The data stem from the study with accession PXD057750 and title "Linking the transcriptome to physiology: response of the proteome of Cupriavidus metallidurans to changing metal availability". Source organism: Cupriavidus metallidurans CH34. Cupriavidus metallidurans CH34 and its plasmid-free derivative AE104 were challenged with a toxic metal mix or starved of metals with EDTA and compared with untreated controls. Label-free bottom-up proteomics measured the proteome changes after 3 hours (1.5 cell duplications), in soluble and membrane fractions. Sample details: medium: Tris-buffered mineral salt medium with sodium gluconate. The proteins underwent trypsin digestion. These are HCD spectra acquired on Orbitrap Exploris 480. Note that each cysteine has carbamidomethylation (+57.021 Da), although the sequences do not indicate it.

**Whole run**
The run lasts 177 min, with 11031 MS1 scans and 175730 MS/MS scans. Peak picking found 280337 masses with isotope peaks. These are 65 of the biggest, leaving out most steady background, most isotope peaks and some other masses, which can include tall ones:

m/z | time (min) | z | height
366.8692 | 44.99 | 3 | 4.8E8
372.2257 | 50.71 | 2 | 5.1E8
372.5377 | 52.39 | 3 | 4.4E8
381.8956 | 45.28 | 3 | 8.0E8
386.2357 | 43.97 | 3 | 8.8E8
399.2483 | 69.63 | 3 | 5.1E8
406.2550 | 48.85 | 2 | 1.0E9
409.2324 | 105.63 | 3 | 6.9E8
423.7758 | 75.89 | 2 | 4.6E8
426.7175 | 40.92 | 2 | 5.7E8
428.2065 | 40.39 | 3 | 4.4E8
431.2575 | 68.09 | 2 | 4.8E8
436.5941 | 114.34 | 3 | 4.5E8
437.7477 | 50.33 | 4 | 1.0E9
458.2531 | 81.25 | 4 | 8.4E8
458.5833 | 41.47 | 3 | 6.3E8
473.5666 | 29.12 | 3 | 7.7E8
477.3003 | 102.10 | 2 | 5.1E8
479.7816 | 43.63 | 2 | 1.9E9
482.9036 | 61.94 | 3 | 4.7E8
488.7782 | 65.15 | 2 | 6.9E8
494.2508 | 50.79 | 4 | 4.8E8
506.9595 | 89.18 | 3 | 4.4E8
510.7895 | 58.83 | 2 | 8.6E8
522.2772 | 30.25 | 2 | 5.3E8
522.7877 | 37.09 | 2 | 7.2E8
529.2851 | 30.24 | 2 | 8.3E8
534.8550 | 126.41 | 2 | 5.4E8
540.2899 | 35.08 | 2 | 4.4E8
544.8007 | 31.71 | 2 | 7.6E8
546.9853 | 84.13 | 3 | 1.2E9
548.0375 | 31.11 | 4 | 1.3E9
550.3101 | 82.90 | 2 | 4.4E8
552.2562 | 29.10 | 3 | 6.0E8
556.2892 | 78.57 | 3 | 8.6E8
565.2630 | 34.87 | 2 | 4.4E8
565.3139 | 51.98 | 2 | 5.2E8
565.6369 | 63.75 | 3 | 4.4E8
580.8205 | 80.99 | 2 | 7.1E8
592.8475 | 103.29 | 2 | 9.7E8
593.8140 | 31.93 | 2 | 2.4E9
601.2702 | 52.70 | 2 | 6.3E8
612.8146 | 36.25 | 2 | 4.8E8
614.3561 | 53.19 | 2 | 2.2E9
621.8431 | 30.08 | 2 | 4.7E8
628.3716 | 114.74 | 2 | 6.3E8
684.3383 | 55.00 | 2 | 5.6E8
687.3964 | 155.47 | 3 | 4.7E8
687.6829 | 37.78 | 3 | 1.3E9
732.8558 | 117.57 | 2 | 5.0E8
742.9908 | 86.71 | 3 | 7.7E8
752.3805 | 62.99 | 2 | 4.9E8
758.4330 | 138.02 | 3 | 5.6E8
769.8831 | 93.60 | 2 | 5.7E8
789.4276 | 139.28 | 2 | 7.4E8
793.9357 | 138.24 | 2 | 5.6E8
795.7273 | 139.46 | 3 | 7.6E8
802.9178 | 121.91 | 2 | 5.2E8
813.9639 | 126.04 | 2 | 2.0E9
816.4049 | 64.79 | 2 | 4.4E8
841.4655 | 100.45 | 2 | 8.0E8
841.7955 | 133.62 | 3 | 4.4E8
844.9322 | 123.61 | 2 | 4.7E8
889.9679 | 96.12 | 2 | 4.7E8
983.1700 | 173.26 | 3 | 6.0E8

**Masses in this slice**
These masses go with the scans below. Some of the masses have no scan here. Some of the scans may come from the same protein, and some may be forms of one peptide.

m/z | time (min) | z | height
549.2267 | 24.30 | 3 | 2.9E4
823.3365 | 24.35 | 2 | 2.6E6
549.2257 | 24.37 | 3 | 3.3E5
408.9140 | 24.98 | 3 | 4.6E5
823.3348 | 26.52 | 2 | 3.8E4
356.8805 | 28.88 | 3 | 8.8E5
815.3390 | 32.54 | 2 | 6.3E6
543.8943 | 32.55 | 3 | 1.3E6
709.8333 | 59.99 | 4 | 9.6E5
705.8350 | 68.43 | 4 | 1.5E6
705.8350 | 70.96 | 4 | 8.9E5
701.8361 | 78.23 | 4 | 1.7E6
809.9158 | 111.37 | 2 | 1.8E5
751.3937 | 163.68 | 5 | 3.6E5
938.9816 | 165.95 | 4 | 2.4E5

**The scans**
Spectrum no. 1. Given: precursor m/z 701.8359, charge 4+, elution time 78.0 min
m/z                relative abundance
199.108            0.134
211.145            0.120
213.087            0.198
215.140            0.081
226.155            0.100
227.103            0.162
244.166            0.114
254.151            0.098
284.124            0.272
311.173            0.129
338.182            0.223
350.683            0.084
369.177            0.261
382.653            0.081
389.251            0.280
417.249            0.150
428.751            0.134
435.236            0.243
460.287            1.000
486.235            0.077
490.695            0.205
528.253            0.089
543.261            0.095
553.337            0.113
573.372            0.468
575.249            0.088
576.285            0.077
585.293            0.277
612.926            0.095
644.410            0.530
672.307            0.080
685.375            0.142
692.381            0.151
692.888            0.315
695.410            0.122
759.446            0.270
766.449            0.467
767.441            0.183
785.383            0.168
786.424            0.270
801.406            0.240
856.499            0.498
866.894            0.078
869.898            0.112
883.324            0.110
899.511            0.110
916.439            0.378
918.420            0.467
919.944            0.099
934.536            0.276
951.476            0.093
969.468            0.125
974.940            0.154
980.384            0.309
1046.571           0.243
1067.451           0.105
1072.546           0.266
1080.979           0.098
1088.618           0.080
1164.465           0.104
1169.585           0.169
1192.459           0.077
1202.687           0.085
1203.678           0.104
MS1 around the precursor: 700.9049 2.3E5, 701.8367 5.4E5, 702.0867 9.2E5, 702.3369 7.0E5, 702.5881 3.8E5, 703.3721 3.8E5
Assigned peaks: 389.25 -> y3 +TIR; 460.29 -> y4 +A; 573.37 -> y5 +I; 644.41 -> y6 +A; 759.45 -> y7 +D; 856.50 -> y8 +P; 428.75 -> y8(2+); 1072.55 -> y10 +TD; 869.90 -> y16(2+); 918.42 -> y17(2+) +P; 211.15 -> b2 +LP; 528.25 -> b5 +EGM; 785.38 -> b7 +KE; 969.47 -> b9 +PS; 866.89 -> b16(2+); 974.94 -> b18(2+) +TD; 1080.98 -> b20(2+) +PD; 1169.59 -> y11-H2O; 585.29 -> y11-H2O(2+); 951.48 -> b9-H2O; 199.11 -> PE-CO internal; 213.09 -> DP internal; 215.14 -> TI internal; 227.10 -> PE internal; 284.12 -> PEG internal; 543.26 -> PEGMK internal; 672.31 -> PEGMKE internal
Suggested sequence: LPEGMKEPSPPMGHEDTDPDAIATIR
Probability correct: 0.90
Source protein: Ribosomal silencing factor RsfS (rsfS, Q1LQA9)

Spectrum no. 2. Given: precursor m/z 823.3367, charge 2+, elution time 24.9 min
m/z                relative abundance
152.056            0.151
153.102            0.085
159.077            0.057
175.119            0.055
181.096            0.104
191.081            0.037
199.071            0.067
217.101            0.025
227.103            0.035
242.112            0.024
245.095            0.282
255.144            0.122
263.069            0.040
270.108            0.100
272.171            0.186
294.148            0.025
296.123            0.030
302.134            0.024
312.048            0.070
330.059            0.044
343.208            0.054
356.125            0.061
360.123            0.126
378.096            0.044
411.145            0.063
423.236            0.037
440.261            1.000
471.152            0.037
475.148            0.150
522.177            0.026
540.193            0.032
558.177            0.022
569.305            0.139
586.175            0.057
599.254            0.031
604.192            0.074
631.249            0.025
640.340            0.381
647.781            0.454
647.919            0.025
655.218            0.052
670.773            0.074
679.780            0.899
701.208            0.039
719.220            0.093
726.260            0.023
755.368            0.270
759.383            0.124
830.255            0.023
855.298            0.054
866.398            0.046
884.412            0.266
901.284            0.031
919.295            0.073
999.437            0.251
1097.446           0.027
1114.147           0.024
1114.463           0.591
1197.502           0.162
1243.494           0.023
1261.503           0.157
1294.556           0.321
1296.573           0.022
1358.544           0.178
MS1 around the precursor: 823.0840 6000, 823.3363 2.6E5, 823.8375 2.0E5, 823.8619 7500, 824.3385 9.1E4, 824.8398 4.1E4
Assigned peaks: 175.12 -> y1 +R; 272.17 -> y2 +P; 343.21 -> y3 +A; 440.26 -> y4 +P; 569.31 -> y5 +E; 640.34 -> y6 +A; 755.37 -> y7 +D; 884.41 -> y8 +E; 999.44 -> y9 +D; 1114.46 -> y10 +D; 1261.50 -> y11 +M[Oxidation]; 631.25 -> y11(2+); 1358.54 -> y12 +P; 679.78 -> y12(2+); 159.08 -> b2 +AS; 255.14 -> y2-NH3; 423.24 -> y4-NH3; 866.40 -> y8-H2O; 1097.45 -> y10-NH3; 1197.50 -> y11-CH4SO; 1243.49 -> y11-H2O; 599.25 -> y11-CH4SO(2+); 1294.56 -> y12-CH4SO; 647.78 -> y12-CH4SO(2+); 670.77 -> y12-H2O(2+); 270.11 -> b3-H2O; 217.10 -> PM[Oxidation]-CO internal; 227.10 -> EP internal; 245.10 -> PM[Oxidation] internal; 263.07 -> M[Oxidation]D internal; 360.12 -> PM[Oxidation]D internal; 378.10 -> M[Oxidation]DD internal; 475.15 -> PM[Oxidation]DD internal; 604.19 -> PM[Oxidation]DDE internal; 719.22 -> PM[Oxidation]DDED internal
Suggested sequence: ASEPM[Oxidation]DDEDAEPAPR
Probability correct: 0.99
Source protein: Ribosomal silencing factor RsfS (rsfS, Q1LQA9)

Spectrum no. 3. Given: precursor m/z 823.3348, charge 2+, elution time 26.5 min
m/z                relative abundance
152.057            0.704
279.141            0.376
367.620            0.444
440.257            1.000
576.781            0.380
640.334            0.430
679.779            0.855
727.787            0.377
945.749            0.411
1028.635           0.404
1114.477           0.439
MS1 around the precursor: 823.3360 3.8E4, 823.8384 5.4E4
The same precursor as scan 2, but 2 min later. Recurring here: scan 2's y4, y6, y10 and y12(2+).
Assigned peaks: 440.26 -> y4; 640.33 -> y6 +AE; 1114.48 -> y10; 679.78 -> y12(2+) +PM[Oxidation]
Suggested sequence: ASEPM[Oxidation]DDEDAEPAPR
Probability correct: 0.90
Source protein: Ribosomal silencing factor RsfS (rsfS, Q1LQA9)

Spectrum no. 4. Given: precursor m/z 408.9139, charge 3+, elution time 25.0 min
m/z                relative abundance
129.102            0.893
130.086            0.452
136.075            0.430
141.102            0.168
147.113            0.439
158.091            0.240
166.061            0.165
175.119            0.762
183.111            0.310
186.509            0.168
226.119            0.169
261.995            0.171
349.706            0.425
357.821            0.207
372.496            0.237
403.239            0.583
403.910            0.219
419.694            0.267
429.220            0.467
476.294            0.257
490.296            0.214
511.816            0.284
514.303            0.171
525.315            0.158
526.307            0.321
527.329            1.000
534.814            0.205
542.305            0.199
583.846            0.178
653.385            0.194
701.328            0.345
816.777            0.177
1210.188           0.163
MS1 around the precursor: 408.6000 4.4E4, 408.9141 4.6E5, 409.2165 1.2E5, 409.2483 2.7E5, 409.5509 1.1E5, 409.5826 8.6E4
Assigned peaks: 175.12 -> y1 +R; 527.33 -> y5; 534.81 -> y10(2+); 158.09 -> b3(2+) +RAS; 429.22 -> b4 +N; 542.31 -> b5 +L; 349.71 -> b6(2+) +R; 490.30 -> b9(2+) +PAL; 526.31 -> y10-NH3(2+); 403.24 -> parent-NH3(3+)
Suggested sequence: RASNLRPALAR
Probability correct: 0.99
Source protein: Ribosomal silencing factor RsfS (rsfS, Q1LQA9)

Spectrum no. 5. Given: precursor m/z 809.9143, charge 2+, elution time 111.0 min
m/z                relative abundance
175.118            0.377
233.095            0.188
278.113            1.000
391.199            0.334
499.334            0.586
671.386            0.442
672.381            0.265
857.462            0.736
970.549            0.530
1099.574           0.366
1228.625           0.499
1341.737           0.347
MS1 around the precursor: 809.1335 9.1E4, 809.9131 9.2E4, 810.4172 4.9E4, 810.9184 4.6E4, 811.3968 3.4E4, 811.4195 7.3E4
Assigned peaks: 175.12 -> y1 +R; 499.33 -> y4 +KPV; 671.39 -> y6 +GD; 857.46 -> y7 +W; 970.55 -> y8 +I; 1099.57 -> y9 +E; 1228.63 -> y10 +E; 1341.74 -> y11 +L; 278.11 -> b2 +YN; 391.20 -> b3 +L
Suggested sequence: YNLEEIWGDKPVR
Probability correct: 0.99
Source protein: Ribosomal silencing factor RsfS (rsfS, Q1LQA9)

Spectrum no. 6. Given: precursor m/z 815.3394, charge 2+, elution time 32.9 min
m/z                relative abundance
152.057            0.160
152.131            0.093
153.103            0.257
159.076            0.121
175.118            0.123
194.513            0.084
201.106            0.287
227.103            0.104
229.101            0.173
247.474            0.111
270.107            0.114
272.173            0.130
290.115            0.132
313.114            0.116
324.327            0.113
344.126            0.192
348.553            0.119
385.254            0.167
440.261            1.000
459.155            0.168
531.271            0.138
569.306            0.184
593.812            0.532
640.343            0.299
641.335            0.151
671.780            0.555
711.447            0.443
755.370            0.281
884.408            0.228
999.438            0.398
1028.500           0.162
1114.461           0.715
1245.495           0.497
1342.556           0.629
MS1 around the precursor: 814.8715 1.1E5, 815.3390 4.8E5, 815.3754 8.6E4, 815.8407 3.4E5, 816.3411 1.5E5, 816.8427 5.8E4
Relative to scan 3, this peptide measures about 15.99 Da lighter. Recurring here: that scan's y4, y6 and y10. Moved by the same mass, divided by the ion's charge: that scan's y12(2+) to 671.78.
Assigned peaks: 175.12 -> y1 +R; 272.17 -> y2 +P; 440.26 -> y4 +PA; 569.31 -> y5 +E; 640.34 -> y6 +A; 755.37 -> y7 +D; 884.41 -> y8 +E; 999.44 -> y9 +D; 1114.46 -> y10 +D; 1245.50 -> y11 +M; 1342.56 -> y12 +P; 671.78 -> y12(2+); 159.08 -> b2 +AS; 270.11 -> b3-H2O; 201.11 -> PM-CO internal; 227.10 -> EP internal; 229.10 -> PM internal; 344.13 -> PMD internal; 459.16 -> PMDD internal
Suggested sequence: ASEPMDDEDAEPAPR
Probability correct: 0.99
Source protein: Ribosomal silencing factor RsfS (rsfS, Q1LQA9)

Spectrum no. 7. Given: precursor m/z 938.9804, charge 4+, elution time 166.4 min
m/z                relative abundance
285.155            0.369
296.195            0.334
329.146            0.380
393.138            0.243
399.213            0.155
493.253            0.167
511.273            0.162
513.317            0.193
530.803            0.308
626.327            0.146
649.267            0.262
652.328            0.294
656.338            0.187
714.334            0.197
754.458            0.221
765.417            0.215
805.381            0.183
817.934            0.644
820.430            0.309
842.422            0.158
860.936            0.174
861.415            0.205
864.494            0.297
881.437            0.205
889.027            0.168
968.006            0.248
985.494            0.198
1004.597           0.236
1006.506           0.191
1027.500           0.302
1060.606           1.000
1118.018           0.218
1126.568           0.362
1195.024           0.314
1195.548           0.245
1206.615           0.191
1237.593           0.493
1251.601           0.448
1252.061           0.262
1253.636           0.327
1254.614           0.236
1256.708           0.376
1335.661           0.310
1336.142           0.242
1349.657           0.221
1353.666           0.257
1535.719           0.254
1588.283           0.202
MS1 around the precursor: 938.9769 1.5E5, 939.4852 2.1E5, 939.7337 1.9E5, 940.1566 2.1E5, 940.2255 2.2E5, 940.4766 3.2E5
Assigned peaks: 513.32 -> y4; 754.46 -> y6 +LQ; 1004.60 -> y8 +HI; 860.94 -> y15(2+); 820.43 -> b9; 1006.51 -> b11 +EG; 1349.66 -> b14 +LET; 1535.72 -> b16 +GE; 861.42 -> b17(2+) +W
Suggested sequence: DAGGHIVAVEGLETGEWVLVDCGDAVVHILQPQLR
Probability correct: 0.90
Source protein: Ribosomal silencing factor RsfS (rsfS, Q1LQA9)

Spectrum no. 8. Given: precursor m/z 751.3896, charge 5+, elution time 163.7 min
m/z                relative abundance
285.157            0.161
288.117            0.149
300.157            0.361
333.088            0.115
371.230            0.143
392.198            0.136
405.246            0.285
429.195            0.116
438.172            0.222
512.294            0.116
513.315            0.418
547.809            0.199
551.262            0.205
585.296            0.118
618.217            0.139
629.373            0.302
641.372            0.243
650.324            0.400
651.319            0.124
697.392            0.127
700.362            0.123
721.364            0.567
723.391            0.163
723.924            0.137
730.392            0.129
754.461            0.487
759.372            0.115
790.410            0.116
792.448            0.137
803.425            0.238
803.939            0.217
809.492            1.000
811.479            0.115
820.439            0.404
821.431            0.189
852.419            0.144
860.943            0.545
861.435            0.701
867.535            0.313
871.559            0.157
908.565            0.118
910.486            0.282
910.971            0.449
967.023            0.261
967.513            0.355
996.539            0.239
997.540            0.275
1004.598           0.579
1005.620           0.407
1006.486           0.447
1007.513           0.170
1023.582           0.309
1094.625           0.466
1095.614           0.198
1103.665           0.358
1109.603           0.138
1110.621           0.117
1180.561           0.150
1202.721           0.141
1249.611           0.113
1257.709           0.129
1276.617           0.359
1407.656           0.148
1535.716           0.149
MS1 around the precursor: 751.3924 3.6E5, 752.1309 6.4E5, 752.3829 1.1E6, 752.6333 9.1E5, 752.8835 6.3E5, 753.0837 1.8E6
The same neutral mass as scan 7, at another charge, but 3 min earlier. The peaks in common include scan 7's b9, b11, b16, y4, y6, y8 and y15(2+).
Assigned peaks: 513.32 -> y4; 641.37 -> y5 +Q; 754.46 -> y6 +L; 867.54 -> y7 +I; 1004.60 -> y8 +H; 1103.67 -> y9 +V; 1202.72 -> y10 +V; 803.43 -> y14(2+); 860.94 -> y15(2+) +D; 910.49 -> y16(2+) +V; 967.02 -> y17(2+) +L; 1109.60 -> y19(2+) +WV; 438.17 -> b5; 551.26 -> b6 +I; 650.32 -> b7 +V; 721.36 -> b8 +A; 820.44 -> b9 +V; 1006.49 -> b11 +EG; 1535.72 -> b16; 759.37 -> b16-H2O(2+); 852.42 -> b17-H2O(2+); 288.12 -> ETG internal; 300.16 -> AVE internal; 333.09 -> DCG internal; 429.20 -> EGLE internal
Suggested sequence: DAGGHIVAVEGLETGEWVLVDCGDAVVHILQPQLR
Probability correct: 0.99
Source protein: Ribosomal silencing factor RsfS (rsfS, Q1LQA9)

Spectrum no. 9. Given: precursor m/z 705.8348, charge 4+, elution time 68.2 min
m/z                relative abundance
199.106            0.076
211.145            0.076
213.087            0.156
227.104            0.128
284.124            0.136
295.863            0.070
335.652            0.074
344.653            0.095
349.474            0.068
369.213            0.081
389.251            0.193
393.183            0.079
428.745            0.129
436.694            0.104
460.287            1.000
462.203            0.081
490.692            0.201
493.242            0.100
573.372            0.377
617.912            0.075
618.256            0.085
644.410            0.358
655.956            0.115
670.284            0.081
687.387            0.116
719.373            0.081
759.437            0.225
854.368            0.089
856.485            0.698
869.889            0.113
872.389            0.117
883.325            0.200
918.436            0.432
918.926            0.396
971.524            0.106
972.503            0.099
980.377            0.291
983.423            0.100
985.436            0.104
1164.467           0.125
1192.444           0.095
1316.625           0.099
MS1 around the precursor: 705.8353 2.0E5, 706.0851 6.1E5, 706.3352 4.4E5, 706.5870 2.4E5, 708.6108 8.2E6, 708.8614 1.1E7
Relative to scan 1, this peptide measures about 16.00 Da heavier. Shared peaks include that scan's y3, y4, y5, y6, y7, y8, y8(2+) and y17(2+).
Assigned peaks: 389.25 -> y3 +TIR; 460.29 -> y4 +A; 573.37 -> y5 +I; 644.41 -> y6 +A; 759.44 -> y7 +D; 856.49 -> y8 +P; 428.75 -> y8(2+); 971.52 -> y9 +D; 1316.63 -> y12 +EDT; 918.44 -> y17(2+); 211.15 -> b2 +LP; 493.24 -> b9(2+); 213.09 -> DP internal; 227.10 -> PE internal; 284.12 -> PEG internal; 462.20 -> EGM[Oxidation]K internal
Suggested sequence: LPEGM[Oxidation]KEPSPPMGHEDTDPDAIATIR
Probability correct: 0.85
Source protein: Ribosomal silencing factor RsfS (rsfS, Q1LQA9)

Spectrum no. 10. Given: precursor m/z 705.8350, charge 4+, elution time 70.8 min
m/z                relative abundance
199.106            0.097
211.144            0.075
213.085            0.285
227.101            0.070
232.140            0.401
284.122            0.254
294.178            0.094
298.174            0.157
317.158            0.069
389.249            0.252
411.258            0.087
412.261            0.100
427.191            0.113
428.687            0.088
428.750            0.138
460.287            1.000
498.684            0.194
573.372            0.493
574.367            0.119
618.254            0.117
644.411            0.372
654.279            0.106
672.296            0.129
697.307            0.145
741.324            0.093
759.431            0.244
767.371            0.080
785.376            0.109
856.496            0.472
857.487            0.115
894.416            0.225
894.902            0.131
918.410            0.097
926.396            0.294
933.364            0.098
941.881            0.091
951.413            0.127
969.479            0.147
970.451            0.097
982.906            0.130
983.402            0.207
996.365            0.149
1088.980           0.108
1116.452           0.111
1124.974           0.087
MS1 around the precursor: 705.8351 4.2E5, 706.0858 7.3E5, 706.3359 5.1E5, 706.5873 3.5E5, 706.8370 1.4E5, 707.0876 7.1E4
The same precursor as scan 9, but 3 min later. A modification may sit on another residue here, which would move the fragments between the two sites. The peaks in common include scan 9's b2, y3, y4, y5, y6, y7, y8 and y8(2+).
Assigned peaks: 389.25 -> y3 +TIR; 460.29 -> y4 +A; 573.37 -> y5 +I; 644.41 -> y6 +A; 759.43 -> y7 +D; 856.50 -> y8 +P; 428.75 -> y8(2+); 211.14 -> b2 +LP; 785.38 -> b7; 969.48 -> b9 +PS; 982.91 -> b18(2+); 1088.98 -> b20(2+) +PD; 767.37 -> b7-H2O; 199.11 -> PE-CO internal; 213.09 -> DP internal; 227.10 -> PE internal; 284.12 -> PEG internal; 983.40 -> b18(2+) 13C
Suggested sequence: LPEGMKEPSPPM[Oxidation]GHEDTDPDAIATIR
Probability correct: 0.90
Source protein: Ribosomal silencing factor RsfS (rsfS, Q1LQA9)

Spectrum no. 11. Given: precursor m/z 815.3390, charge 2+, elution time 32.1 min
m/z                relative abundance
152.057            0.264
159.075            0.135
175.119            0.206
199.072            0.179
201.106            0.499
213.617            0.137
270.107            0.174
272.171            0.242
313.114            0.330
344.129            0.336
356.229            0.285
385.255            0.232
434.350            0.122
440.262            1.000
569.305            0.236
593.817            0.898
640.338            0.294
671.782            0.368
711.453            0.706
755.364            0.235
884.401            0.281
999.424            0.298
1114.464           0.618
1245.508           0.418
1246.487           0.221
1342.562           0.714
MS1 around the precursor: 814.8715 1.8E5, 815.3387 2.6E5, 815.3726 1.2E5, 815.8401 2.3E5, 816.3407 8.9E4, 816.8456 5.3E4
Same precursor as scan 6. The peaks in common include scan 6's y6, y7, y8, y9, y10, y11, y12 and y12(2+).
Assigned peaks: 175.12 -> y1 +R; 272.17 -> y2 +P; 440.26 -> y4 +PA; 569.31 -> y5 +E; 640.34 -> y6 +A; 755.36 -> y7 +D; 884.40 -> y8 +E; 999.42 -> y9 +D; 1114.46 -> y10 +D; 1245.51 -> y11 +M; 1342.56 -> y12 +P; 671.78 -> y12(2+); 159.08 -> b2 +AS; 270.11 -> b3-H2O; 344.13 -> PMD internal
Suggested sequence: ASEPMDDEDAEPAPR
Probability correct: 0.99
Source protein: Ribosomal silencing factor RsfS (rsfS, Q1LQA9)

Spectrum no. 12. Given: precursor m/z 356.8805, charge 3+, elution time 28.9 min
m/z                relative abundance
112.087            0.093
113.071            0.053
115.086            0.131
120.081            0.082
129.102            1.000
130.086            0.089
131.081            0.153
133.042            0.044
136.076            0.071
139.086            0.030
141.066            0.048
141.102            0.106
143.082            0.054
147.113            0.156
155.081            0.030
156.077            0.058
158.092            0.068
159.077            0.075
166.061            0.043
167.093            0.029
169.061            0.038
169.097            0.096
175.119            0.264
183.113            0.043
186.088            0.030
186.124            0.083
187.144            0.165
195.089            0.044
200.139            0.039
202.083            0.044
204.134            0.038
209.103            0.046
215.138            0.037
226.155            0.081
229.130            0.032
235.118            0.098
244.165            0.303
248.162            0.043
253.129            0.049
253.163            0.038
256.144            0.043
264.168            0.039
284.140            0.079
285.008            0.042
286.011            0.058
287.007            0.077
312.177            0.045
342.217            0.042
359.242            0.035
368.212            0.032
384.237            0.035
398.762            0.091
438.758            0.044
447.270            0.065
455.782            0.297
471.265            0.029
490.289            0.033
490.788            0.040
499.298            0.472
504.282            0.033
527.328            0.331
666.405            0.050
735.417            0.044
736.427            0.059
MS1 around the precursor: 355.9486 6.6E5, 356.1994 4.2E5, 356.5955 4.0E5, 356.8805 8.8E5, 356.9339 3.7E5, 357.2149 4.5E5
Assigned peaks: 175.12 -> y1 +R; 359.24 -> y3 +LA; 527.33 -> y5 +PA; 264.17 -> y5(2+); 342.22 -> y6(2+) +R; 398.76 -> y7(2+) +L; 455.78 -> y8(2+) +N; 499.30 -> y9(2+) +S; 159.08 -> b2 +AS; 158.09 -> y1-NH3; 229.13 -> y2-NH3; 666.41 -> y6-NH3; 447.27 -> y8-NH3(2+); 490.29 -> y9-H2O(2+); 490.79 -> y9-NH3(2+); 141.07 -> b2-H2O; 438.76 -> b9-H2O(2+); 131.08 -> a2; 384.24 -> NLR internal; 471.27 -> SNLR internal; 112.09 -> imm(R-NH3)
Suggested sequence: ASNLRPALAR
Probability correct: 0.99
Source protein: Ribosomal silencing factor RsfS (rsfS, Q1LQA9)

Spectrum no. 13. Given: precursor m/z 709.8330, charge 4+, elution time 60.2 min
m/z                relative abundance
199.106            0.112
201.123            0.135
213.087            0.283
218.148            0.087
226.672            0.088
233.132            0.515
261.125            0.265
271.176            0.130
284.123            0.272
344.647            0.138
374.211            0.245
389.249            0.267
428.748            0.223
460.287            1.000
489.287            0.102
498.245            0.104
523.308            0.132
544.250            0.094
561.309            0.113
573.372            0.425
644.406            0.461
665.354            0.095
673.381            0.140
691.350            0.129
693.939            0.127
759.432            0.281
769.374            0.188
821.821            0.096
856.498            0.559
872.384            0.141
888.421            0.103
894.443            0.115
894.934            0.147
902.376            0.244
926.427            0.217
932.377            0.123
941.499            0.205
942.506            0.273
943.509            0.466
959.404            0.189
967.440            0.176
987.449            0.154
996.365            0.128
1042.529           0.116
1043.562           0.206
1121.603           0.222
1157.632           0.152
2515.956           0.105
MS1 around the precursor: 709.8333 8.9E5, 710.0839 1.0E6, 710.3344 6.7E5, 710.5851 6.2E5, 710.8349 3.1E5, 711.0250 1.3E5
Against scan 10, this peptide measures about 15.99 Da heavier. Shared peaks include that scan's y3, y4, y5, y6, y7, y8 and y8(2+).
Assigned peaks: 389.25 -> y3 +TIR; 460.29 -> y4 +A; 573.37 -> y5 +I; 644.41 -> y6 +A; 759.43 -> y7 +D; 856.50 -> y8 +P; 428.75 -> y8(2+); 926.43 -> y17(2+); 544.25 -> b5; 271.18 -> y2-NH3; 967.44 -> b9-H2O; 284.12 -> PEG internal
Suggested sequence: LPEGM[Oxidation]KEPSPPM[Oxidation]GHEDTDPDAIATIR
Probability correct: 0.90
Source protein: Ribosomal silencing factor RsfS (rsfS, Q1LQA9)

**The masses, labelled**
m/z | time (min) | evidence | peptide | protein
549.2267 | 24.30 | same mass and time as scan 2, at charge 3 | ASEPM[Oxidation]DDEDAEPAPR | rsfS
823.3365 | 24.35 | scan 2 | ASEPM[Oxidation]DDEDAEPAPR | rsfS
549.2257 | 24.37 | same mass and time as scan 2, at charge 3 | ASEPM[Oxidation]DDEDAEPAPR | rsfS
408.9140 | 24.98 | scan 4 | RASNLRPALAR | rsfS
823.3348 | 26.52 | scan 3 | ASEPM[Oxidation]DDEDAEPAPR | rsfS
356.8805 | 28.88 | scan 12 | ASNLRPALAR | rsfS
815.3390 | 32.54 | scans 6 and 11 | ASEPMDDEDAEPAPR | rsfS
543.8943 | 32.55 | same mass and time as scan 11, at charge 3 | ASEPMDDEDAEPAPR | rsfS
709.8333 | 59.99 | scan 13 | LPEGM[Oxidation]KEPSPPM[Oxidation]GHEDTDPDAIATIR | rsfS
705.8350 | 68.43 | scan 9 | LPEGM[Oxidation]KEPSPPMGHEDTDPDAIATIR | rsfS
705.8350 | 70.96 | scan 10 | LPEGMKEPSPPM[Oxidation]GHEDTDPDAIATIR | rsfS
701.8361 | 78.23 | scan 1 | LPEGMKEPSPPMGHEDTDPDAIATIR | rsfS
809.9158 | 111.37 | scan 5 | YNLEEIWGDKPVR | rsfS
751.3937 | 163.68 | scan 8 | DAGGHIVAVEGLETGEWVLVDCGDAVVHILQPQLR | rsfS
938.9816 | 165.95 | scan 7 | DAGGHIVAVEGLETGEWVLVDCGDAVVHILQPQLR | rsfS

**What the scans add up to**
- Scans 1, 2, 3, 4, 5, 6, 7, 8, 9, 10, 11, 12 and 13: 6 peptides of Ribosomal silencing factor RsfS (rsfS, Q1LQA9). These scans cover residues 69-103, 106-118, 130-144 and 147-183 of its 256 residues.